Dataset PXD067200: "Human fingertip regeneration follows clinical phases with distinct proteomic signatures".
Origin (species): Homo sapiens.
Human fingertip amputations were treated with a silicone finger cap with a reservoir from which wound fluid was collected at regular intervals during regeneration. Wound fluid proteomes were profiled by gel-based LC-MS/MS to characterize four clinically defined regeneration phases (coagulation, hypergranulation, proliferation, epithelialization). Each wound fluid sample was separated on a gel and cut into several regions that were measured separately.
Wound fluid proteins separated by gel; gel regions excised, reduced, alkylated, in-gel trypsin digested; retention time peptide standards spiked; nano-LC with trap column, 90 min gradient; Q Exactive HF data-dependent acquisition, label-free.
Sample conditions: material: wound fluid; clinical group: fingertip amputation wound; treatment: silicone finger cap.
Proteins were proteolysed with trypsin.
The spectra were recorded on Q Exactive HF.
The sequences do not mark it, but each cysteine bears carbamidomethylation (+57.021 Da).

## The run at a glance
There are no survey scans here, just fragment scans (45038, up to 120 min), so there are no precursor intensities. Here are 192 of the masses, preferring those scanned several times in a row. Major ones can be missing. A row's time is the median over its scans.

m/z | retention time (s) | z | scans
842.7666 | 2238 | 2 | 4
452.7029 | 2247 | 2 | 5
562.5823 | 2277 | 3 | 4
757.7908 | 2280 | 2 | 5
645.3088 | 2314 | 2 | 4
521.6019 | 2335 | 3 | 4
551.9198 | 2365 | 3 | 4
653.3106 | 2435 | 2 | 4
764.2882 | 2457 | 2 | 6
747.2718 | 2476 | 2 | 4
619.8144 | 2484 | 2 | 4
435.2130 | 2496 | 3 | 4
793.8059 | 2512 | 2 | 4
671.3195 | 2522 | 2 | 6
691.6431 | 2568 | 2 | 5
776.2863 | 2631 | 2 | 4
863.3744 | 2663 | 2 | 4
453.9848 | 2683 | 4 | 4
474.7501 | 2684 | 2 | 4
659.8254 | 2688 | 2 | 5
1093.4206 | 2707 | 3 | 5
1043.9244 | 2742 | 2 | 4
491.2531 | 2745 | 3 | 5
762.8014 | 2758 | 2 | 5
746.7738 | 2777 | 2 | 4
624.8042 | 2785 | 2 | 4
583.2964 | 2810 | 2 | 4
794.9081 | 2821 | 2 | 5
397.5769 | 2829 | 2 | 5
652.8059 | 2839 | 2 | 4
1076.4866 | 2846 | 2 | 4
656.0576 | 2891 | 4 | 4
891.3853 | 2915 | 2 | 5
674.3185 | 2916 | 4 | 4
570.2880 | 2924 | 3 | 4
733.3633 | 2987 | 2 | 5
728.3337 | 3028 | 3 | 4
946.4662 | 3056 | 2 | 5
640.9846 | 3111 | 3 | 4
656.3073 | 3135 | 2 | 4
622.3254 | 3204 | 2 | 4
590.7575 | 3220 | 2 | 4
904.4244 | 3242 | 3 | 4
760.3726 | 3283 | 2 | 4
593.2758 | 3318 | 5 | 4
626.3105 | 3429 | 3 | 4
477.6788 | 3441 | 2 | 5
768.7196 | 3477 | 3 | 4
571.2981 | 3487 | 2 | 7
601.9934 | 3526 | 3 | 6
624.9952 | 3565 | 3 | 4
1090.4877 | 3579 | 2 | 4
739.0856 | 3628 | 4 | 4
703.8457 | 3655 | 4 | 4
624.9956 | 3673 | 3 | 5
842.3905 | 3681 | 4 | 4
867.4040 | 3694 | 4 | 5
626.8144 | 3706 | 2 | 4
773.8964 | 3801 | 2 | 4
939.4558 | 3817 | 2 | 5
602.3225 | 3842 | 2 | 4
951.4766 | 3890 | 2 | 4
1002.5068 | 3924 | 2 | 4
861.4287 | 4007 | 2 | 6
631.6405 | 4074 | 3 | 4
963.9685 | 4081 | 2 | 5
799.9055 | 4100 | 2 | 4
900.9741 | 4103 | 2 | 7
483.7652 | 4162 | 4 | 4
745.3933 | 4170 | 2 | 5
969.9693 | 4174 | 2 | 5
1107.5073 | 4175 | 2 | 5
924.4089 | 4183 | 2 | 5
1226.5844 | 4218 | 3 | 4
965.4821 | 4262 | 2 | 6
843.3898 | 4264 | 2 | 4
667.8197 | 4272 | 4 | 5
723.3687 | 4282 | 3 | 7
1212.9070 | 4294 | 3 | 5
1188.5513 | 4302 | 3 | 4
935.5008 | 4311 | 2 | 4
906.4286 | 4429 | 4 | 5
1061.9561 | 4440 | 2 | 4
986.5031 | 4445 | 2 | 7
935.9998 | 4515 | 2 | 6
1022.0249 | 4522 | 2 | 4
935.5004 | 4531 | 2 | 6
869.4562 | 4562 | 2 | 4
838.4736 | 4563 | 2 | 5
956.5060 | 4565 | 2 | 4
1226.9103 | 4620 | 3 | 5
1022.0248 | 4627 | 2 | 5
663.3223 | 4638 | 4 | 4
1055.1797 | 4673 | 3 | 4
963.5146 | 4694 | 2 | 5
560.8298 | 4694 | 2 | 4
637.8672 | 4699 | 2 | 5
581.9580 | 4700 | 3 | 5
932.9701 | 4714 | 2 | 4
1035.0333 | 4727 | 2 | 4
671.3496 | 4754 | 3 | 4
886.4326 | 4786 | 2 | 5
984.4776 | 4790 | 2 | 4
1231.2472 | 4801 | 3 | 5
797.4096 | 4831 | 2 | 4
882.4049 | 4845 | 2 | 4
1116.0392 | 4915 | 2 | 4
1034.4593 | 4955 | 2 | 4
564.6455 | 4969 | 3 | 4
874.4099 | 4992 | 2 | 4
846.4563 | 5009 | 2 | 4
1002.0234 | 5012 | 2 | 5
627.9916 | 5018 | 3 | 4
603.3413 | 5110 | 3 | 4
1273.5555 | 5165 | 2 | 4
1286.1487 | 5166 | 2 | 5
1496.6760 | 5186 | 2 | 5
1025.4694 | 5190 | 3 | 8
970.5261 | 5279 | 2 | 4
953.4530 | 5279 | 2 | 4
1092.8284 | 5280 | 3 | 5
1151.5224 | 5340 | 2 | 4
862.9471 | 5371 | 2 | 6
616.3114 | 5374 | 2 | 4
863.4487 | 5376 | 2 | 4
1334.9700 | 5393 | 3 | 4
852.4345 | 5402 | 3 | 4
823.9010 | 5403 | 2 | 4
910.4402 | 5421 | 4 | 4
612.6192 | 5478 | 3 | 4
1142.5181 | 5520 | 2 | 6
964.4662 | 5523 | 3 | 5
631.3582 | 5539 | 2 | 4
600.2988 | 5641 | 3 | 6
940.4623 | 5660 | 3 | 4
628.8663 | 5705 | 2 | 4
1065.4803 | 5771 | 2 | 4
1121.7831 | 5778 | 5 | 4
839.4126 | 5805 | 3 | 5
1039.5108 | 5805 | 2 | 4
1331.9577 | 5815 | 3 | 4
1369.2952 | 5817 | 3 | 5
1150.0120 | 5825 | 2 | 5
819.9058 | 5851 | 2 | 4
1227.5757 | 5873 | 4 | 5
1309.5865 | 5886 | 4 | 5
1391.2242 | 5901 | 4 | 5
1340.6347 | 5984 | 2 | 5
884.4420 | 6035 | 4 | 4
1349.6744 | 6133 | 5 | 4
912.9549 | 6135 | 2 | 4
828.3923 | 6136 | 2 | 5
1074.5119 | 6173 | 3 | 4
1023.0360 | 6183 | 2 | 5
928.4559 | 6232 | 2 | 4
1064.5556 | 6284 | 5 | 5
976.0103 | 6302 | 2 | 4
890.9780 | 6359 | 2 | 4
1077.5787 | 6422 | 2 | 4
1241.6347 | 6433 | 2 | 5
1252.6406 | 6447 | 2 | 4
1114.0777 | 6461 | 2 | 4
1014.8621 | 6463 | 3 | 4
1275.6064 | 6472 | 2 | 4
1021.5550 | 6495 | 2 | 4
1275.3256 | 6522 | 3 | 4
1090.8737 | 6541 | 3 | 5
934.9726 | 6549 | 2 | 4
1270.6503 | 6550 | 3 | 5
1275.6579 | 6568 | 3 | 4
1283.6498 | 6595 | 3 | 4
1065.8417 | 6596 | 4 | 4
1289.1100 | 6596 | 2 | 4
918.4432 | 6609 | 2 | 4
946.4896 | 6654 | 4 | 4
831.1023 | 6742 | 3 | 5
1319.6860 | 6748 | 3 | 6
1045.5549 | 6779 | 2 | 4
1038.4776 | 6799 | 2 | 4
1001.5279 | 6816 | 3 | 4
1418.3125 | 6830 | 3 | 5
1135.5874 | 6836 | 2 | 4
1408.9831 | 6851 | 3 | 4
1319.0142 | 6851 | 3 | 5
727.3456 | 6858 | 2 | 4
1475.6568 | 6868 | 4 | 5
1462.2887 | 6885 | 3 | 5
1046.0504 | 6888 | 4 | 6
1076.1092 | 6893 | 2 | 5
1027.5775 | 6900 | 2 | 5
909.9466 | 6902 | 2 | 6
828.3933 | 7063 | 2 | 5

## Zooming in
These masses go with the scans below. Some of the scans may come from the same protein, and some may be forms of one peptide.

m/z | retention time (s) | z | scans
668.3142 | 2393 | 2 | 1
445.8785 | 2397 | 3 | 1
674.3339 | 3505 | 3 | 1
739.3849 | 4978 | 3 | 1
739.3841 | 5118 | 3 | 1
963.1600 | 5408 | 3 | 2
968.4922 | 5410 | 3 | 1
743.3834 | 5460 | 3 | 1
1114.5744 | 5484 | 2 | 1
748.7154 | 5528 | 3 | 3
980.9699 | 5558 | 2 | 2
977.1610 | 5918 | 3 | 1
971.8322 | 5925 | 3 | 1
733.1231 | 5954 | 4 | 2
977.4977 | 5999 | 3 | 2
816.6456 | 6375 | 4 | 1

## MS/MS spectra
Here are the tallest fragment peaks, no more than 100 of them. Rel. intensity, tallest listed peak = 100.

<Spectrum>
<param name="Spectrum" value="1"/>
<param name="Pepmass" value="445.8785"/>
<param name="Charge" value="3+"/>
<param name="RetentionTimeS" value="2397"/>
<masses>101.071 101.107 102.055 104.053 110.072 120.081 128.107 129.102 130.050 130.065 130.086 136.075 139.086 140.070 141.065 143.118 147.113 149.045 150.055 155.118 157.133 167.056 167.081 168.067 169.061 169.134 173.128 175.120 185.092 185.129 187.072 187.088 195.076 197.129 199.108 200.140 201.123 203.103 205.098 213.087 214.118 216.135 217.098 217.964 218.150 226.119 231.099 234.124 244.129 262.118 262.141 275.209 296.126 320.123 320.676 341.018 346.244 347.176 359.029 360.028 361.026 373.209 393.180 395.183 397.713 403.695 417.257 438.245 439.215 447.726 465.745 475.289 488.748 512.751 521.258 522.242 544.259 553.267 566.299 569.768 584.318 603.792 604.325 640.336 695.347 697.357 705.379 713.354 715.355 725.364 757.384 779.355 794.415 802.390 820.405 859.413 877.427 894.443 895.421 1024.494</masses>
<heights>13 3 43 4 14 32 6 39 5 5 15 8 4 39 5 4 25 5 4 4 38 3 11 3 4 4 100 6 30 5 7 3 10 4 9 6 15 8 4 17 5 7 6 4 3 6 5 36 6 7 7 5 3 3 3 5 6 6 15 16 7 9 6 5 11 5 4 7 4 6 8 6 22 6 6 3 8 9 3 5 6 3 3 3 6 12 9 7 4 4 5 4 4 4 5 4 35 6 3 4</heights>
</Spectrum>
First choice: ETEGLRQEMS[Formyl]K
Chance of being right: 0.90
Close rivals: nothing close
From: Apolipoprotein A-I (APOA1, P02647)
Fragment annotation:
* 147.113 = y1+
* 262.141 = y2+
* 393.180 = y3+
* 403.695 = y6++
* 488.748 = y8++
* 553.267 = y9++
* 603.792 = y10++
* 231.099 = b2+
* 129.102 = y1-H2O+
* 130.086 = y1-NH3+
* 244.129 = y2-H2O+
* 395.183 = y6-NH3++
* 544.259 = y9-H2O++
* 213.087 = b2-H2O+
* 102.055 = a1+
* 203.103 = a2+
* 101.071 = immonium Q
* 101.107 = immonium K
* 104.053 = immonium M

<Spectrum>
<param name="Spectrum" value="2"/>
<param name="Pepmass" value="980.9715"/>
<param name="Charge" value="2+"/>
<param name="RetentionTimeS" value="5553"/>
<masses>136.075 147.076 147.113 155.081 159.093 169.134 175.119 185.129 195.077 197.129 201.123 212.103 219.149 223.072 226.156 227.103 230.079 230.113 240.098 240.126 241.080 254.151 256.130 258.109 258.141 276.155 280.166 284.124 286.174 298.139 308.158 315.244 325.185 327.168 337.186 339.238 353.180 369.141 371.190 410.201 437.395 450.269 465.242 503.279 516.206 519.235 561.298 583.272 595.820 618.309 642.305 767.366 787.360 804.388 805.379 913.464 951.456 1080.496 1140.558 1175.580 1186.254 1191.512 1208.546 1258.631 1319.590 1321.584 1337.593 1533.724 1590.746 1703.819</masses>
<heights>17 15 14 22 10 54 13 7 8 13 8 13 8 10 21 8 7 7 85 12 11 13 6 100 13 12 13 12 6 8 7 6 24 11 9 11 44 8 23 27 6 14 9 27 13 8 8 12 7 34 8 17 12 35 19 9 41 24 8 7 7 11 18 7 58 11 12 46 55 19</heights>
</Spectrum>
First choice: EQLGPVT[Formyl]QEFWDNLEK
Chance of being right: 0.90
Close rivals: nothing close
From: Apolipoprotein A-I (APOA1, P02647)
Fragment annotation:
* 147.113 = y1+
* 276.155 = y2+
* 503.279 = y4+
* 618.309 = y5+
* 804.388 = y6+
* 951.456 = y7+
* 1080.496 = y8+
* 1208.546 = y9+
* 1337.593 = y10+
* 1533.724 = y12+
* 767.366 = y12++
* 1590.746 = y13+
* 1703.819 = y14+
* 258.109 = b2+
* 371.190 = b3+
* 258.141 = y2-H2O+
* 787.360 = y6-NH3+
* 1191.512 = y9-NH3+
* 1319.590 = y10-H2O+
* 240.098 = b2-H2O+
* 241.080 = b2-NH3+
* 353.180 = b3-H2O+
* 410.201 = b4-H2O+
* 230.113 = a2+
* 155.081 = internal GP
* 169.134 = internal PV-CO
* 197.129 = internal PV
* 230.079 = internal DN
* 254.151 = internal GPV
* 583.272 = internal PVT[Formyl]QE
* 159.093 = immonium W

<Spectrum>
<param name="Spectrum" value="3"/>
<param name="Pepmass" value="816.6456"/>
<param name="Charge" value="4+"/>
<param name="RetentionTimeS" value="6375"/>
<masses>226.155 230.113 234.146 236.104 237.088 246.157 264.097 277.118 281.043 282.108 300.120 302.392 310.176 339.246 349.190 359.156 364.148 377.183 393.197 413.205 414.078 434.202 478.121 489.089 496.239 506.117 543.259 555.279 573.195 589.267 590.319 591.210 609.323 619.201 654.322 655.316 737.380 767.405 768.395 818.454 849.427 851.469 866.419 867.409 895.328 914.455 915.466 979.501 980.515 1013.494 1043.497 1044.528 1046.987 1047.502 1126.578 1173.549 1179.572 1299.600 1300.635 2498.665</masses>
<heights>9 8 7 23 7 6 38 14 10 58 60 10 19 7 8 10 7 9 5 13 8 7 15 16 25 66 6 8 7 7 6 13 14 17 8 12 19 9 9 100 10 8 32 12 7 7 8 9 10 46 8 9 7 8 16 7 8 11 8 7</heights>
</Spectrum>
First choice: [Acetyl]-EQLGPVTQEFWDNLEKETEGLRQEMSK
Chance of being right: 0.40
Close rivals: nothing close
From: Apolipoprotein A-I (APOA1, P02647), if the peptide is right
Fragment annotation:
* 234.146 = y2+
* 654.322 = y11++
* 1046.987 = y17++
* 1299.600 = y21++
* 300.120 = b2+
* 413.205 = b3+
* 767.405 = b7+
* 1043.497 = b17++
* 282.108 = b2-H2O+

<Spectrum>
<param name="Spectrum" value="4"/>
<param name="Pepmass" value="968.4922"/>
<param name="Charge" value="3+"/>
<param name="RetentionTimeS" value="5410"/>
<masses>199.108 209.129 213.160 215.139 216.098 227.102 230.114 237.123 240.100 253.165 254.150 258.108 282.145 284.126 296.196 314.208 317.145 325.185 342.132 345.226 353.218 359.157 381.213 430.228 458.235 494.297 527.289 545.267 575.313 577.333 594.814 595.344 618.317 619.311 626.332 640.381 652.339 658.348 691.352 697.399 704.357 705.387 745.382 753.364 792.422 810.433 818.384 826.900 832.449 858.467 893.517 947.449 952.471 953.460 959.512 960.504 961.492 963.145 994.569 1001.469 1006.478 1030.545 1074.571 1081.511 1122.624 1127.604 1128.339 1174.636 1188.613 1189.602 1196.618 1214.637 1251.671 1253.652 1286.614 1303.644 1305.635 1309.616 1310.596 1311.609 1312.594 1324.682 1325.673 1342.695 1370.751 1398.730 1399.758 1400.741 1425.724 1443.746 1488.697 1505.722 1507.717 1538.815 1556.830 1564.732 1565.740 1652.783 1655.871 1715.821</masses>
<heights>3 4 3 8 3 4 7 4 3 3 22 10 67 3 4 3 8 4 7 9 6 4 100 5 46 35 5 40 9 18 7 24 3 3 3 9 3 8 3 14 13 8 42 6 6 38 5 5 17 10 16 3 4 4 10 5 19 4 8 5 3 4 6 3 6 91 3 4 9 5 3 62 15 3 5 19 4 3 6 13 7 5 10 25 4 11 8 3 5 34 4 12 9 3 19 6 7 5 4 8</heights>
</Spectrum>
First choice: LREQLGPVTQEFW[Oxidation]DNLEKETEGLR
Chance of being right: 0.90
Close rivals: nothing close
From: Apolipoprotein A-I (APOA1, P02647)
Fragment annotation:
* 345.226 = y3+
* 575.313 = y5+
* 704.357 = y6+
* 832.449 = y7+
* 961.492 = y8+
* 1074.571 = y9+
* 1188.613 = y10+
* 594.814 = y10++
* 1303.644 = y11+
* 1505.722 = y12+
* 753.364 = y12++
* 1652.783 = y13+
* 826.900 = y13++
* 527.289 = b4+
* 640.381 = b5+
* 697.399 = b6+
* 893.517 = b8+
* 994.569 = b9+
* 1122.624 = b10+
* 1251.671 = b11+
* 626.332 = b11++
* 1398.730 = b12+
* 1715.821 = b14+
* 1286.614 = y11-NH3+
* 1488.697 = y12-NH3+
* 818.384 = y13-NH3++
* 253.165 = b2-NH3+
* 691.352 = b12-NH3++
* 254.150 = internal GPV
* 359.157 = internal TQE

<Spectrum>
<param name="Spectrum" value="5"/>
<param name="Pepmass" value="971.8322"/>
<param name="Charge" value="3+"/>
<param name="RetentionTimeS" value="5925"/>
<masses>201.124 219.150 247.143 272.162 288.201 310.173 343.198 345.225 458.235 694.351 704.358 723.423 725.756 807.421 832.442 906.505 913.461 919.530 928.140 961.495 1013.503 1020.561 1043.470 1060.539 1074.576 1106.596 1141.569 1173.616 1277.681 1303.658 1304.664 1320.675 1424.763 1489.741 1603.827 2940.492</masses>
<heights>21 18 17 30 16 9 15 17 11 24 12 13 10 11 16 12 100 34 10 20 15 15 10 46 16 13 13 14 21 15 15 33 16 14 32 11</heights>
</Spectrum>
First choice: [Delta:H(2)C(2)]-LREQLGPVTQEFWDNLEKETEGLR
Chance of being right: 0.30
Close rivals: nothing close
From: Apolipoprotein A-I (APOA1, P02647), if the peptide is right
Fragment annotation:
* 288.201 = y2+
* 345.225 = y3+
* 704.358 = y6+
* 832.442 = y7+
* 961.495 = y8+
* 1074.576 = y9+
* 1303.658 = y11+
* 1489.741 = y12+
* 723.423 = b6+
* 919.530 = b8+
* 1277.681 = b11+
* 1424.763 = b12+
* 1304.664 = y11+ isotope

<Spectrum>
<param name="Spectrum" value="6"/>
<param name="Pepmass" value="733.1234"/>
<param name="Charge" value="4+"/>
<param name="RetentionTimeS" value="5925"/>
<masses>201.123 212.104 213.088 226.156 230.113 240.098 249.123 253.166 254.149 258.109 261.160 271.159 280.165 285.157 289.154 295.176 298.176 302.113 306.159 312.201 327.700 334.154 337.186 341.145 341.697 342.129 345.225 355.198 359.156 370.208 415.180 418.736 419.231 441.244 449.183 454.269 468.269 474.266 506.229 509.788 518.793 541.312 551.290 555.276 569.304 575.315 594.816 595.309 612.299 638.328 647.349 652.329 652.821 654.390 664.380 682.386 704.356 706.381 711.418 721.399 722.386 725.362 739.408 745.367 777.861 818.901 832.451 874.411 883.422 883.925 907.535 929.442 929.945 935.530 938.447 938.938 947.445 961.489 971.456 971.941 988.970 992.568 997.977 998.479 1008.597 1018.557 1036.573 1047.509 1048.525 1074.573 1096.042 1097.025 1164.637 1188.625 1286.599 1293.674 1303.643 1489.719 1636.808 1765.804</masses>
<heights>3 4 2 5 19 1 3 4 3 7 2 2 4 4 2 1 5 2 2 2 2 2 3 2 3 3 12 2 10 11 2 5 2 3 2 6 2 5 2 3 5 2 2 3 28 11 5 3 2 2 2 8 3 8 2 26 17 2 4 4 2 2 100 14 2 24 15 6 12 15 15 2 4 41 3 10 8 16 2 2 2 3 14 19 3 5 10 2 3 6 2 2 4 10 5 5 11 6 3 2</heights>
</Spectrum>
Relative to scan 4, this peptide measures about 26.01 Da heavier. Recurring here: scan 4's y5+, y6+, y7+, y8+, y9+, y10+, y10++ and y11+.
First choice: [Acetyl]-LREQLGPVTQEFWDNLEKETEGLR
Chance of being right: 0.90
Close rivals: nothing close
From: Apolipoprotein A-I (APOA1, P02647)
Fragment annotation:
* 345.225 = y3+
* 474.266 = y4+
* 575.315 = y5+
* 704.356 = y6+
* 832.451 = y7+
* 961.489 = y8+
* 1074.573 = y9+
* 1188.625 = y10+
* 594.816 = y10++
* 1303.643 = y11+
* 652.329 = y11++
* 1489.719 = y12+
* 745.367 = y12++
* 1636.808 = y13+
* 818.901 = y13++
* 883.422 = y14++
* 947.445 = y15++
* 997.977 = y16++
* 1047.509 = y17++
* 1096.042 = y18++
* 312.201 = b2+
* 441.244 = b3+
* 569.304 = b4+
* 285.157 = b4++
* 682.386 = b5+
* 341.697 = b5++
* 739.408 = b6+
* 370.208 = b6++
* 418.736 = b7++
* 935.530 = b8+
* 468.269 = b8++
* 1036.573 = b9+
* 518.793 = b9++
* 1164.637 = b10+
* 1293.674 = b11+
* 647.349 = b11++
* 874.411 = y14-H2O++
* 938.447 = y15-H2O++
* 938.938 = y15-NH3++
* 988.970 = y16-H2O++
* 295.176 = b2-NH3+
* 551.290 = b4-H2O+
* 664.380 = b5-H2O+
* 721.399 = b6-H2O+
* 722.386 = b6-NH3+
* 1018.557 = b9-H2O+
* 509.788 = b9-H2O++
* 638.328 = b11-H2O++
* 541.312 = a4+
* 654.390 = a5+
* 711.418 = a6+
* 907.535 = a8+
* 201.123 = internal VT
* 212.104 = internal TQ-H2O
* 230.113 = internal TQ
* 240.098 = internal EQ-H2O
* 254.149 = internal GPV
* 258.109 = internal EQ
* 280.165 = internal PVT-H2O
* 298.176 = internal PVT
* 302.113 = internal WD
* 306.159 = internal FW-CO
* 334.154 = internal FW
* 341.145 = internal TQE-H2O
* 355.198 = internal GPVT
* 359.156 = internal TQE
* 449.183 = internal FWD
* 555.276 = internal PVTQE
* 883.925 = y14++ isotope
* 998.479 = y16++ isotope

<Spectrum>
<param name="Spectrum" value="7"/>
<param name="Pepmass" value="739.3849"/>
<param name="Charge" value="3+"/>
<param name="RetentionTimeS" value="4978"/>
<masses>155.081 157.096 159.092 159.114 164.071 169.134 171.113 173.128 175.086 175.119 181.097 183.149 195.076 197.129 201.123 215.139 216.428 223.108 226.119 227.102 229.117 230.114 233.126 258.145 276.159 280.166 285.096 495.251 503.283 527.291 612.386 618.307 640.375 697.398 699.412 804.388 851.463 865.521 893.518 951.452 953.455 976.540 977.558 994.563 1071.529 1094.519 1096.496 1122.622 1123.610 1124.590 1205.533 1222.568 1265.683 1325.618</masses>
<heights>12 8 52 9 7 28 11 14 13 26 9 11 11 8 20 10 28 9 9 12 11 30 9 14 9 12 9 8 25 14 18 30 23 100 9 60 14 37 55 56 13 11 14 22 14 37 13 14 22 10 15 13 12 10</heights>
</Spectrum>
Against scan 2, this peptide measures about 255.20 Da heavier. The peaks in common include scan 2's y4+, y5+, y6+ and y7+.
First choice: LREQLGPVTQE[Methyl]FWDNLEK
Chance of being right: 0.90
Close rivals: nothing close
From: Apolipoprotein A-I (APOA1, P02647)
Fragment annotation:
* 503.283 = y4+
* 618.307 = y5+
* 804.388 = y6+
* 951.452 = y7+
* 1094.519 = y8+
* 1222.568 = y9+
* 527.291 = b4+
* 640.375 = b5+
* 697.398 = b6+
* 893.518 = b8+
* 994.563 = b9+
* 1122.622 = b10+
* 1265.683 = b11+
* 258.145 = y2-H2O+
* 1205.533 = y9-NH3+
* 865.521 = a8+
* 155.081 = internal GP
* 169.134 = internal PV-CO
* 171.113 = internal LG
* 173.128 = internal VT-CO
* 197.129 = internal PV
* 201.123 = internal VT
* 230.114 = internal TQ
* 159.092 = immonium W

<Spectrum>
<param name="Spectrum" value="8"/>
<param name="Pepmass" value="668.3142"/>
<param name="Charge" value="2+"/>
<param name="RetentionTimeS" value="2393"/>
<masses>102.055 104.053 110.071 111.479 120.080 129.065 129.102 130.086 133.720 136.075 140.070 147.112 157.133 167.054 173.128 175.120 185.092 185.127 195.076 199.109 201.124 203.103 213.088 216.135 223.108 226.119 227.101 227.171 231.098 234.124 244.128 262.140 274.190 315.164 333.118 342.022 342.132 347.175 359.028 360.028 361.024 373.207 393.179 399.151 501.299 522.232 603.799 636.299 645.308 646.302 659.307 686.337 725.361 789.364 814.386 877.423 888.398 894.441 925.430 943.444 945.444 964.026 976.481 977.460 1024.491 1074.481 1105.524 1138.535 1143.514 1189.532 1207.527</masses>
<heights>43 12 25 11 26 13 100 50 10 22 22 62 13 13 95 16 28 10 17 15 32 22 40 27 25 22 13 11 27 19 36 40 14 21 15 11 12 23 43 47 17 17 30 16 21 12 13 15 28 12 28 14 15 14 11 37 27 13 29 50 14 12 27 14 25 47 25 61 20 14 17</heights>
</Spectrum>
Same neutral mass as scan 1, in a different charge state and at about the same time. Recurring here: that scan's b2+, y1+, y2+, y3+ and y10++.
First choice: ETEGLRQEMS[Formyl]K
Chance of being right: 0.90
Close rivals: nothing close
From: Apolipoprotein A-I (APOA1, P02647)
Fragment annotation:
* 147.112 = y1+
* 262.140 = y2+
* 393.179 = y3+
* 522.232 = y4+
* 976.481 = y8+
* 1105.524 = y9+
* 603.799 = y10++
* 231.098 = b2+
* 686.337 = b6+
* 943.444 = b8+
* 1074.481 = b9+
* 1189.532 = b10+
* 129.102 = y1-H2O+
* 130.086 = y1-NH3+
* 244.128 = y2-H2O+
* 789.364 = y6-NH3+
* 213.088 = b2-H2O+
* 342.132 = b3-H2O+
* 399.151 = b4-H2O+
* 925.430 = b8-H2O+
* 102.055 = a1+
* 203.103 = a2+
* 659.307 = prec-H2O++
* 104.053 = immonium M

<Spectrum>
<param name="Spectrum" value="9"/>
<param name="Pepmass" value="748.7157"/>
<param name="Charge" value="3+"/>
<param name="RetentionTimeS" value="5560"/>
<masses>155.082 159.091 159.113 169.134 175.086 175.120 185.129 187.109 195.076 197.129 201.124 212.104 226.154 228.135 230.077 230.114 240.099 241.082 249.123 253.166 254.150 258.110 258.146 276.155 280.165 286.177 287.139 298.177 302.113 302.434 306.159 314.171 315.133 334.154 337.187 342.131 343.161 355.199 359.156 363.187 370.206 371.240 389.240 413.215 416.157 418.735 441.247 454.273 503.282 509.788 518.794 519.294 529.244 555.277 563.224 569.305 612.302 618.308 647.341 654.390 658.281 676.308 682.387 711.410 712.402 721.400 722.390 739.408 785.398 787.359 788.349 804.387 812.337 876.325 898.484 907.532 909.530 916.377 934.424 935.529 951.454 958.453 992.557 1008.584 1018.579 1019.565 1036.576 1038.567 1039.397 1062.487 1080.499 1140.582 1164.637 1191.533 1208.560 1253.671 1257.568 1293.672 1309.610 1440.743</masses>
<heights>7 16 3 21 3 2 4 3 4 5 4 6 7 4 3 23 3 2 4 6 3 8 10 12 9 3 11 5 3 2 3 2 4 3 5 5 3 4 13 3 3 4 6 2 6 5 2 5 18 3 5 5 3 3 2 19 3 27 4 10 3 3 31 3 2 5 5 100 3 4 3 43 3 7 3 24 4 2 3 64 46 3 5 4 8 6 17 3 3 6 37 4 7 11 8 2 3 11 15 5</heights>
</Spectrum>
Against scan 6, this peptide measures about 685.34 Da lighter. Shared peaks include that scan's b6++, b7++, b8+, b9+, b9++, b10+, b11+ and b11++. Shifted by that mass: that scan's y8+ to 276.155 (y2+ here), y9+ to 389.240 (y3+ here), y10+ to 503.282 (y4+ here), y11+ to 618.308 (y5+ here), y12+ to 804.387 (y6+ here).
First choice: [Acetyl]-LREQLGPVTQEFWDNLEK
Chance of being right: 0.60
Close rivals: nothing close
From: Apolipoprotein A-I (APOA1, P02647), if the peptide is right
Fragment annotation:
* 276.155 = y2+
* 389.240 = y3+
* 503.282 = y4+
* 618.308 = y5+
* 804.387 = y6+
* 951.454 = y7+
* 1080.499 = y8+
* 1208.560 = y9+
* 1309.610 = y10+
* 441.247 = b3+
* 569.305 = b4+
* 682.387 = b5+
* 739.408 = b6+
* 370.206 = b6++
* 418.735 = b7++
* 935.529 = b8+
* 1036.576 = b9+
* 518.794 = b9++
* 1164.637 = b10+
* 1293.672 = b11+
* 647.341 = b11++
* 1440.743 = b12+
* 258.146 = y2-H2O+
* 787.359 = y6-NH3+
* 934.424 = y7-NH3+
* 1062.487 = y8-H2O+
* 1191.533 = y9-NH3+
* 958.453 = y16-NH3++
* 721.400 = b6-H2O+
* 722.390 = b6-NH3+
* 1018.579 = b9-H2O+
* 509.788 = b9-H2O++
* 654.390 = a5+
* 711.410 = a6+
* 907.532 = a8+
* 1008.584 = a9+
* 155.082 = internal GP
* 169.134 = internal PV-CO
* 197.129 = internal PV
* 201.124 = internal VT
* 212.104 = internal TQ-H2O
* 228.135 = internal NL
* 230.077 = internal DN
* 230.114 = internal TQ
* 240.099 = internal EQ-H2O
* 254.150 = internal GPV
* 258.110 = internal EQ
* 280.165 = internal PVT-H2O
* 298.177 = internal PVT
* 302.113 = internal WD
* 306.159 = internal FW-CO
* 334.154 = internal FW
* 343.161 = internal DNL
* 355.199 = internal GPVT
* 359.156 = internal TQE
* 416.157 = internal WDN
* 529.244 = internal WDNL
* 555.277 = internal PVTQE
* 563.224 = internal FWDN
* 159.091 = immonium W
* 519.294 = b9++ isotope

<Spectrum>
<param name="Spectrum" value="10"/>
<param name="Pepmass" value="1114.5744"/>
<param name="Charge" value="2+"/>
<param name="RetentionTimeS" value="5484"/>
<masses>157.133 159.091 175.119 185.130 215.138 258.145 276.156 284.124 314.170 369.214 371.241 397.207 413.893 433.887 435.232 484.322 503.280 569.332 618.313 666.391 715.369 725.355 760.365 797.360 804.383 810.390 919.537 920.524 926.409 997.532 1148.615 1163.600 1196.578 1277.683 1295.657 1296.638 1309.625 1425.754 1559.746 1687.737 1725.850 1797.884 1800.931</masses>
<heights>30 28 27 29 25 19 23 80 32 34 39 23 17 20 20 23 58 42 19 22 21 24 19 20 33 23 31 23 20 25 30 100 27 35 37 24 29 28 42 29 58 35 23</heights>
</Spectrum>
First choice: none found

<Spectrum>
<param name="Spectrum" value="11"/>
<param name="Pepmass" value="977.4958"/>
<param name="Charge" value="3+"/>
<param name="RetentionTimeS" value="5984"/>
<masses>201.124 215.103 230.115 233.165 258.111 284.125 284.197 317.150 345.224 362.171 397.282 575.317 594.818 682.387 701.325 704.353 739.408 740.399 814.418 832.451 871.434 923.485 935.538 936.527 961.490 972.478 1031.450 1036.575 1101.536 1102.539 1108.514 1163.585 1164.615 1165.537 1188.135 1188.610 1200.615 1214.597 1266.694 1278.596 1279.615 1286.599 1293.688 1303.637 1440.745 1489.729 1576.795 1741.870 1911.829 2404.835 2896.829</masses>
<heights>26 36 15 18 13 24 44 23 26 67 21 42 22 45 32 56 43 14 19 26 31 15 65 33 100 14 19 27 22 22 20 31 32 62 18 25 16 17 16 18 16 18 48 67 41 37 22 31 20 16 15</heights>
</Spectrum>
First choice: not identified

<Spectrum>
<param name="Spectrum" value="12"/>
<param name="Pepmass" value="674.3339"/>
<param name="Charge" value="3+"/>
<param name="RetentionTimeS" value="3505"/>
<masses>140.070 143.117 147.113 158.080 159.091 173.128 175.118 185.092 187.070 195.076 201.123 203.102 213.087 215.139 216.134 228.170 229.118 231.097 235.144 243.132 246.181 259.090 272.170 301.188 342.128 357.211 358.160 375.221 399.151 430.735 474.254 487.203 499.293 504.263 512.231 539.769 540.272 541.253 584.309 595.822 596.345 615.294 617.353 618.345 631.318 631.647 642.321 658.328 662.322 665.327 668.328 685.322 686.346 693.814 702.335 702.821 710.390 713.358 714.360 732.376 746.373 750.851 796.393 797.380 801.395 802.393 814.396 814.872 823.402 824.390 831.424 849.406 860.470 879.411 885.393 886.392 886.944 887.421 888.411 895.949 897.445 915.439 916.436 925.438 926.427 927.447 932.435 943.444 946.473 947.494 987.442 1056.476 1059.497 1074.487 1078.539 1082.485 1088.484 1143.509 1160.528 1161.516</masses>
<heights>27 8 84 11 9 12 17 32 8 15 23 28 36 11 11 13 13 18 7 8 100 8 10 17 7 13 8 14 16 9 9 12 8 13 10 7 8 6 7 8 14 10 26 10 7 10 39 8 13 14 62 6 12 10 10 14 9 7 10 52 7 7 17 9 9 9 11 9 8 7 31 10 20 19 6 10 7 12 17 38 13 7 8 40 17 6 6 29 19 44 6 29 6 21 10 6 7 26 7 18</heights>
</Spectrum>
Against scan 8, the neutral mass is about 685.37 Da heavier. Recurring here: scan 8's b2+, b6+, b8+, b9+ and y1+. Moved by the same mass, divided by the ion's charge: that scan's y2+ to 947.494 (y8+ here), y3+ to 1078.539 (y9+ here), y10++ to 946.473 (y16++ here).
First choice: ETEGLRQEMSKDLEEVK
Chance of being right: 0.99
Close rivals: nothing close
From: Apolipoprotein A-I (APOA1, P02647)
Fragment annotation:
* 147.113 = y1+
* 246.181 = y2+
* 375.221 = y3+
* 504.263 = y4+
* 617.353 = y5+
* 732.376 = y6+
* 860.470 = y7+
* 430.735 = y7++
* 947.494 = y8+
* 474.254 = y8++
* 1078.539 = y9+
* 539.769 = y9++
* 668.328 = y11++
* 746.373 = y12++
* 831.424 = y14++
* 895.949 = y15++
* 946.473 = y16++
* 631.318 = y16+++
* 231.097 = b2+
* 686.346 = b6+
* 814.396 = b7+
* 943.444 = b8+
* 1074.487 = b9+
* 1161.516 = b10+
* 702.821 = b12++
* 888.411 = b15++
* 228.170 = y2-H2O+
* 357.211 = y3-H2O+
* 714.360 = y6-H2O+
* 886.944 = y15-H2O++
* 213.087 = b2-H2O+
* 342.128 = b3-H2O+
* 399.151 = b4-H2O+
* 512.231 = b5-H2O+
* 796.393 = b7-H2O+
* 797.380 = b7-NH3+
* 925.438 = b8-H2O+
* 926.427 = b8-NH3+
* 1056.476 = b9-H2O+
* 1143.509 = b10-H2O+
* 693.814 = b12-H2O++
* 750.851 = b13-NH3++
* 814.872 = b14-H2O++
* 879.411 = b15-H2O++
* 203.102 = a2+
* 187.070 = internal EG
* 201.123 = internal DL-CO
* 215.139 = internal LE-CO
* 216.134 = internal SK
* 229.118 = internal DL
* 243.132 = internal LE
* 259.090 = internal EE
* 358.160 = internal DLE
* 487.203 = internal DLEE
* 540.272 = y9++ isotope
* 631.647 = y16+++ isotope

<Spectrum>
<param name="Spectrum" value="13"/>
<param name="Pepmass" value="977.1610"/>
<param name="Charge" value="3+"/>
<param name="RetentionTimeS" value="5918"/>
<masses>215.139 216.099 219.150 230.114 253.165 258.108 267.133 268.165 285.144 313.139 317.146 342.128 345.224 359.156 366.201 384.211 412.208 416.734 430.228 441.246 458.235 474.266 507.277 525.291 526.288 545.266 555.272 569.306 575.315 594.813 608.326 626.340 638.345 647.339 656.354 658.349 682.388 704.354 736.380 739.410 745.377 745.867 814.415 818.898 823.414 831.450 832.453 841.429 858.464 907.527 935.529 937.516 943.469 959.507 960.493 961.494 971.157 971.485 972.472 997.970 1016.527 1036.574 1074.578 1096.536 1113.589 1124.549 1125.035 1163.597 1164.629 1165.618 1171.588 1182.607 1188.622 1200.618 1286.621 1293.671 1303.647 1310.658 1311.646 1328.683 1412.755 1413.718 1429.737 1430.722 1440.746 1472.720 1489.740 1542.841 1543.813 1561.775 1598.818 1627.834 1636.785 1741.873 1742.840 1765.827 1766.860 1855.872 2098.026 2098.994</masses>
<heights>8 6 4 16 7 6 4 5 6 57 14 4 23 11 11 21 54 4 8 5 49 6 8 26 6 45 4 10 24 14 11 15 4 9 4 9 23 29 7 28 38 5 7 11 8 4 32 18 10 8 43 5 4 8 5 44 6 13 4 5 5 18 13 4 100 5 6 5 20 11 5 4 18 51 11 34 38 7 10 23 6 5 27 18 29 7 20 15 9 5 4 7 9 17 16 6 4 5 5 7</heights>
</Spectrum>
Same neutral mass and time as scan 6, whose y10+, y10++, y11+, y12+, y12++, y13+, y13++ and y16++ recur. So it is probably the same peptide, though this scan can't settle it alone.
First choice: no confident match

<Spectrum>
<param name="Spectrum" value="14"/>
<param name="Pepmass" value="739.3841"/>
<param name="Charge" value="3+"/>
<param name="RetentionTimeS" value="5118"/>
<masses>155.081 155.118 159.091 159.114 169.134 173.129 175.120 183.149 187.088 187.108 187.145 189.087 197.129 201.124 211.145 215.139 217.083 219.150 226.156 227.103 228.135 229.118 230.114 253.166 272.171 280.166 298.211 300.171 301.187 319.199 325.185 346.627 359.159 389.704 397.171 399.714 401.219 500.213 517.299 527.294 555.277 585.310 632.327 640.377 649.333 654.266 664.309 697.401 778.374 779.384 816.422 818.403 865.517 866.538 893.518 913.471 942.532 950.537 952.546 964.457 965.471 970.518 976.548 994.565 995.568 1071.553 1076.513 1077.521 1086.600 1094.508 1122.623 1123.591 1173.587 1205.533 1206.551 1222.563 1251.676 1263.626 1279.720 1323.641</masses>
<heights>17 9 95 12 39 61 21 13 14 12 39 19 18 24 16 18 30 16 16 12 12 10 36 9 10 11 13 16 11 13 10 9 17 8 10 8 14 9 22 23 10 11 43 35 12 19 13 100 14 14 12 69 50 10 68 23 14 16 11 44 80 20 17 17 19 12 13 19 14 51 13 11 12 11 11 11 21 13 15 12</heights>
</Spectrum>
The same precursor as scan 7, but 2 min later. A modification may sit on another residue here, which would move the fragments between the two sites. The peaks in common include scan 7's b4+, b5+, b6+, b8+, b9+, b10+, y8+ and y9+.
First choice: LREQLGPVTQEFWDNLE[Methyl]K
Chance of being right: 0.85
Close rivals: nothing close
From: Apolipoprotein A-I (APOA1, P02647)
Fragment annotation:
* 517.299 = y4+
* 632.327 = y5+
* 818.403 = y6+
* 965.471 = y7+
* 1094.508 = y8+
* 1222.563 = y9+
* 1323.641 = y10+
* 527.294 = b4+
* 640.377 = b5+
* 697.401 = b6+
* 893.518 = b8+
* 994.565 = b9+
* 1122.623 = b10+
* 1251.676 = b11+
* 1076.513 = y8-H2O+
* 1205.533 = y9-NH3+
* 253.166 = b2-NH3+
* 976.548 = b9-H2O+
* 155.081 = internal GP
* 169.134 = internal PV-CO
* 173.129 = internal VT-CO
* 197.129 = internal PV
* 201.124 = internal VT
* 228.135 = internal NL
* 230.114 = internal TQ
* 555.277 = internal PVTQE
* 159.091 = immonium W
* 995.568 = b9+ isotope

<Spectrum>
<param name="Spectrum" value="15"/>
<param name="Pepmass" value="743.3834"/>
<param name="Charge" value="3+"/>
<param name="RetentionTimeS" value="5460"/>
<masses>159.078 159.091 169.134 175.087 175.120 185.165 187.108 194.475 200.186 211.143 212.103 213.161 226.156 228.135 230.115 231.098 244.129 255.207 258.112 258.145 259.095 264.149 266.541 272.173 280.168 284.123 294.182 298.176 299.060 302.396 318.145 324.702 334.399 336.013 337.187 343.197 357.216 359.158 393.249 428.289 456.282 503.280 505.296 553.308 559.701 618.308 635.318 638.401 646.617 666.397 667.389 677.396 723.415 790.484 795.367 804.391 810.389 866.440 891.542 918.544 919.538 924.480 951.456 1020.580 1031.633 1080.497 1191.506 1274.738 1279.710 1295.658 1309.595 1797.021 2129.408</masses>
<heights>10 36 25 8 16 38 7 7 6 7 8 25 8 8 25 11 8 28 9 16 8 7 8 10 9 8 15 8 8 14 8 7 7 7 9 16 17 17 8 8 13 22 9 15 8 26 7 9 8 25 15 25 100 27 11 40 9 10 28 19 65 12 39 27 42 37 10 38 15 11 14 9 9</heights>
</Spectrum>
Compared with scan 7, the neutral mass is about 12.00 Da heavier. Shared peaks include that scan's y4+, y5+, y6+ and y7+.
First choice: [Delta:H(2)C(2)]-LREQLGPVTQEFWDNLEK
Chance of being right: 0.55
Close rivals: nothing close
From: Apolipoprotein A-I (APOA1, P02647), if the peptide is right
Fragment annotation:
* 503.280 = y4+
* 618.308 = y5+
* 804.391 = y6+
* 951.456 = y7+
* 1080.497 = y8+
* 1309.595 = y10+
* 553.308 = b4+
* 666.397 = b5+
* 723.415 = b6+
* 919.538 = b8+
* 1020.580 = b9+
* 258.145 = y2-H2O+
* 638.401 = a5+
* 891.542 = a8+
* 298.176 = internal PVT
* 359.158 = internal TQE
* 159.091 = immonium W

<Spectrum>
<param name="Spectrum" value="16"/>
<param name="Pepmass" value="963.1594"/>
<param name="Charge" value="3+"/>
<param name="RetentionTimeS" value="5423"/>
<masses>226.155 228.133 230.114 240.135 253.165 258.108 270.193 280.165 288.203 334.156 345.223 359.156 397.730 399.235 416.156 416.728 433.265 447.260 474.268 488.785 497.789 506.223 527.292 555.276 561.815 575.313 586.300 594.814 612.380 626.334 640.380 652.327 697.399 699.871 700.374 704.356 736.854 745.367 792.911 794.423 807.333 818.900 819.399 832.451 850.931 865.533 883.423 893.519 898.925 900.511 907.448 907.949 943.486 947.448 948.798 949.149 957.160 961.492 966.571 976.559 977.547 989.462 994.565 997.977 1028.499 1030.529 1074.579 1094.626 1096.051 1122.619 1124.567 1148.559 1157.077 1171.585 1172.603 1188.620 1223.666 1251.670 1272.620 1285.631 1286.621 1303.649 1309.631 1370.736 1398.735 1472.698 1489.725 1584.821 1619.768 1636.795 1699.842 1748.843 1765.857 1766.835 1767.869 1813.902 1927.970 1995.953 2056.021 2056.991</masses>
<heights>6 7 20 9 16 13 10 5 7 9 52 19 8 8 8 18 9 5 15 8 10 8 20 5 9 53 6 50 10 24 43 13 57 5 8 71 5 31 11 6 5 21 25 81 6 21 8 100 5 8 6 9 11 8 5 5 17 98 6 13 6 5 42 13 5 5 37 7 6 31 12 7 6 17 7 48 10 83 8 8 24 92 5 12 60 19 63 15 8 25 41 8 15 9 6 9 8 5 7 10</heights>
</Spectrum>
Against scan 4, this peptide measures about 16.00 Da lighter. Shared peaks include that scan's y5+, y6+, y7+, y8+, y9+, y10+, y10++ and y11+. Shifted by that mass, divided by the ion's charge: that scan's b14+ to 1699.842, y12+ to 1489.725, y12++ to 745.367, y13+ to 1636.795, y13++ to 818.900.
First choice: LREQLGPVTQEFWDNLEKETEGLR
Chance of being right: 0.99
Close rivals: nothing close
From: Apolipoprotein A-I (APOA1, P02647)
Fragment annotation:
* 288.203 = y2+
* 345.223 = y3+
* 474.268 = y4+
* 575.313 = y5+
* 704.356 = y6+
* 832.451 = y7+
* 416.728 = y7++
* 961.492 = y8+
* 1074.579 = y9+
* 1188.620 = y10+
* 594.814 = y10++
* 1303.649 = y11+
* 652.327 = y11++
* 1489.725 = y12+
* 745.367 = y12++
* 1636.795 = y13+
* 818.900 = y13++
* 1765.857 = y14+
* 883.423 = y14++
* 947.448 = y15++
* 997.977 = y16++
* 1309.631 = y22++
* 270.193 = b2+
* 399.235 = b3+
* 527.292 = b4+
* 640.380 = b5+
* 697.399 = b6+
* 397.730 = b7++
* 893.519 = b8+
* 447.260 = b8++
* 994.565 = b9+
* 497.789 = b9++
* 1122.619 = b10+
* 561.815 = b10++
* 1251.670 = b11+
* 626.334 = b11++
* 1398.735 = b12+
* 699.871 = b12++
* 1584.821 = b13+
* 792.911 = b13++
* 1699.842 = b14+
* 1813.902 = b15+
* 907.448 = b15++
* 2056.021 = b17+
* 1028.499 = b17++
* 1157.077 = b19++
* 943.486 = y8-H2O+
* 1171.585 = y10-NH3+
* 586.300 = y10-NH3++
* 1285.631 = y11-H2O+
* 1286.621 = y11-NH3+
* 1472.698 = y12-NH3+
* 736.854 = y12-NH3++
* 1619.768 = y13-NH3+
* 989.462 = y16-NH3++
* 253.165 = b2-NH3+
* 976.559 = b9-H2O+
* 977.547 = b9-NH3+
* 488.785 = b9-H2O++
* 898.925 = b15-NH3++
* 1148.559 = b19-NH3++
* 612.380 = a5+
* 966.571 = a9+
* 1094.626 = a10+
* 1223.666 = a11+
* 1370.736 = a12+
* 957.160 = prec-H2O+++
* 228.133 = internal NL
* 230.114 = internal TQ
* 258.108 = internal EQ
* 334.156 = internal FW
* 359.156 = internal TQE
* 416.156 = internal WDN
* 506.223 = internal TQEF
* 555.276 = internal PVTQE
* 700.374 = b12++ isotope
* 819.399 = y13++ isotope
* 907.949 = b15++ isotope

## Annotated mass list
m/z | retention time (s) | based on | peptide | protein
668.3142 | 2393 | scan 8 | ETEGLRQEMS[Formyl]K | APOA1
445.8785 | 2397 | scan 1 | ETEGLRQEMS[Formyl]K | APOA1
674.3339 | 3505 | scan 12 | ETEGLRQEMSKDLEEVK | APOA1
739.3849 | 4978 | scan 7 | LREQLGPVTQE[Methyl]FWDNLEK | APOA1
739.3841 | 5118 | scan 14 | LREQLGPVTQEFWDNLE[Methyl]K | APOA1
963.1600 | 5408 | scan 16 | LREQLGPVTQEFWDNLEKETEGLR | APOA1
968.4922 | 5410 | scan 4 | LREQLGPVTQEFW[Oxidation]DNLEKETEGLR | APOA1
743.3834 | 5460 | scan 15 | [Delta:H(2)C(2)]-LREQLGPVTQEFWDNLEK (uncertain) | APOA1, if the peptide is right
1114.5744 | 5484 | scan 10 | not assigned | -
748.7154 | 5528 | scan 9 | [Acetyl]-LREQLGPVTQEFWDNLEK (uncertain) | APOA1, if the peptide is right
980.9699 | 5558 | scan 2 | EQLGPVT[Formyl]QEFWDNLEK | APOA1
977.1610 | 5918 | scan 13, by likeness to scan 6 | [Acetyl]-LREQLGPVTQEFWDNLEKETEGLR | APOA1
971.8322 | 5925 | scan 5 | [Delta:H(2)C(2)]-LREQLGPVTQEFWDNLEKETEGLR (only a guess) | APOA1, if the peptide is right
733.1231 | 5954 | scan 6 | [Acetyl]-LREQLGPVTQEFWDNLEKETEGLR | APOA1
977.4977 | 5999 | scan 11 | not assigned | -
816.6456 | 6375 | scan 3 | [Acetyl]-EQLGPVTQEFWDNLEKETEGLRQEMSK (only a guess) | APOA1, if the peptide is right

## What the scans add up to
- Scans 1, 2, 4, 6, 7, 8, 12, 14 and 16: 5 peptides of Apolipoprotein A-I (APOA1, P02647). These scans cover residues 84-118 of its 267 residues. Scans 3, 5, 9 and 15 may belong here too.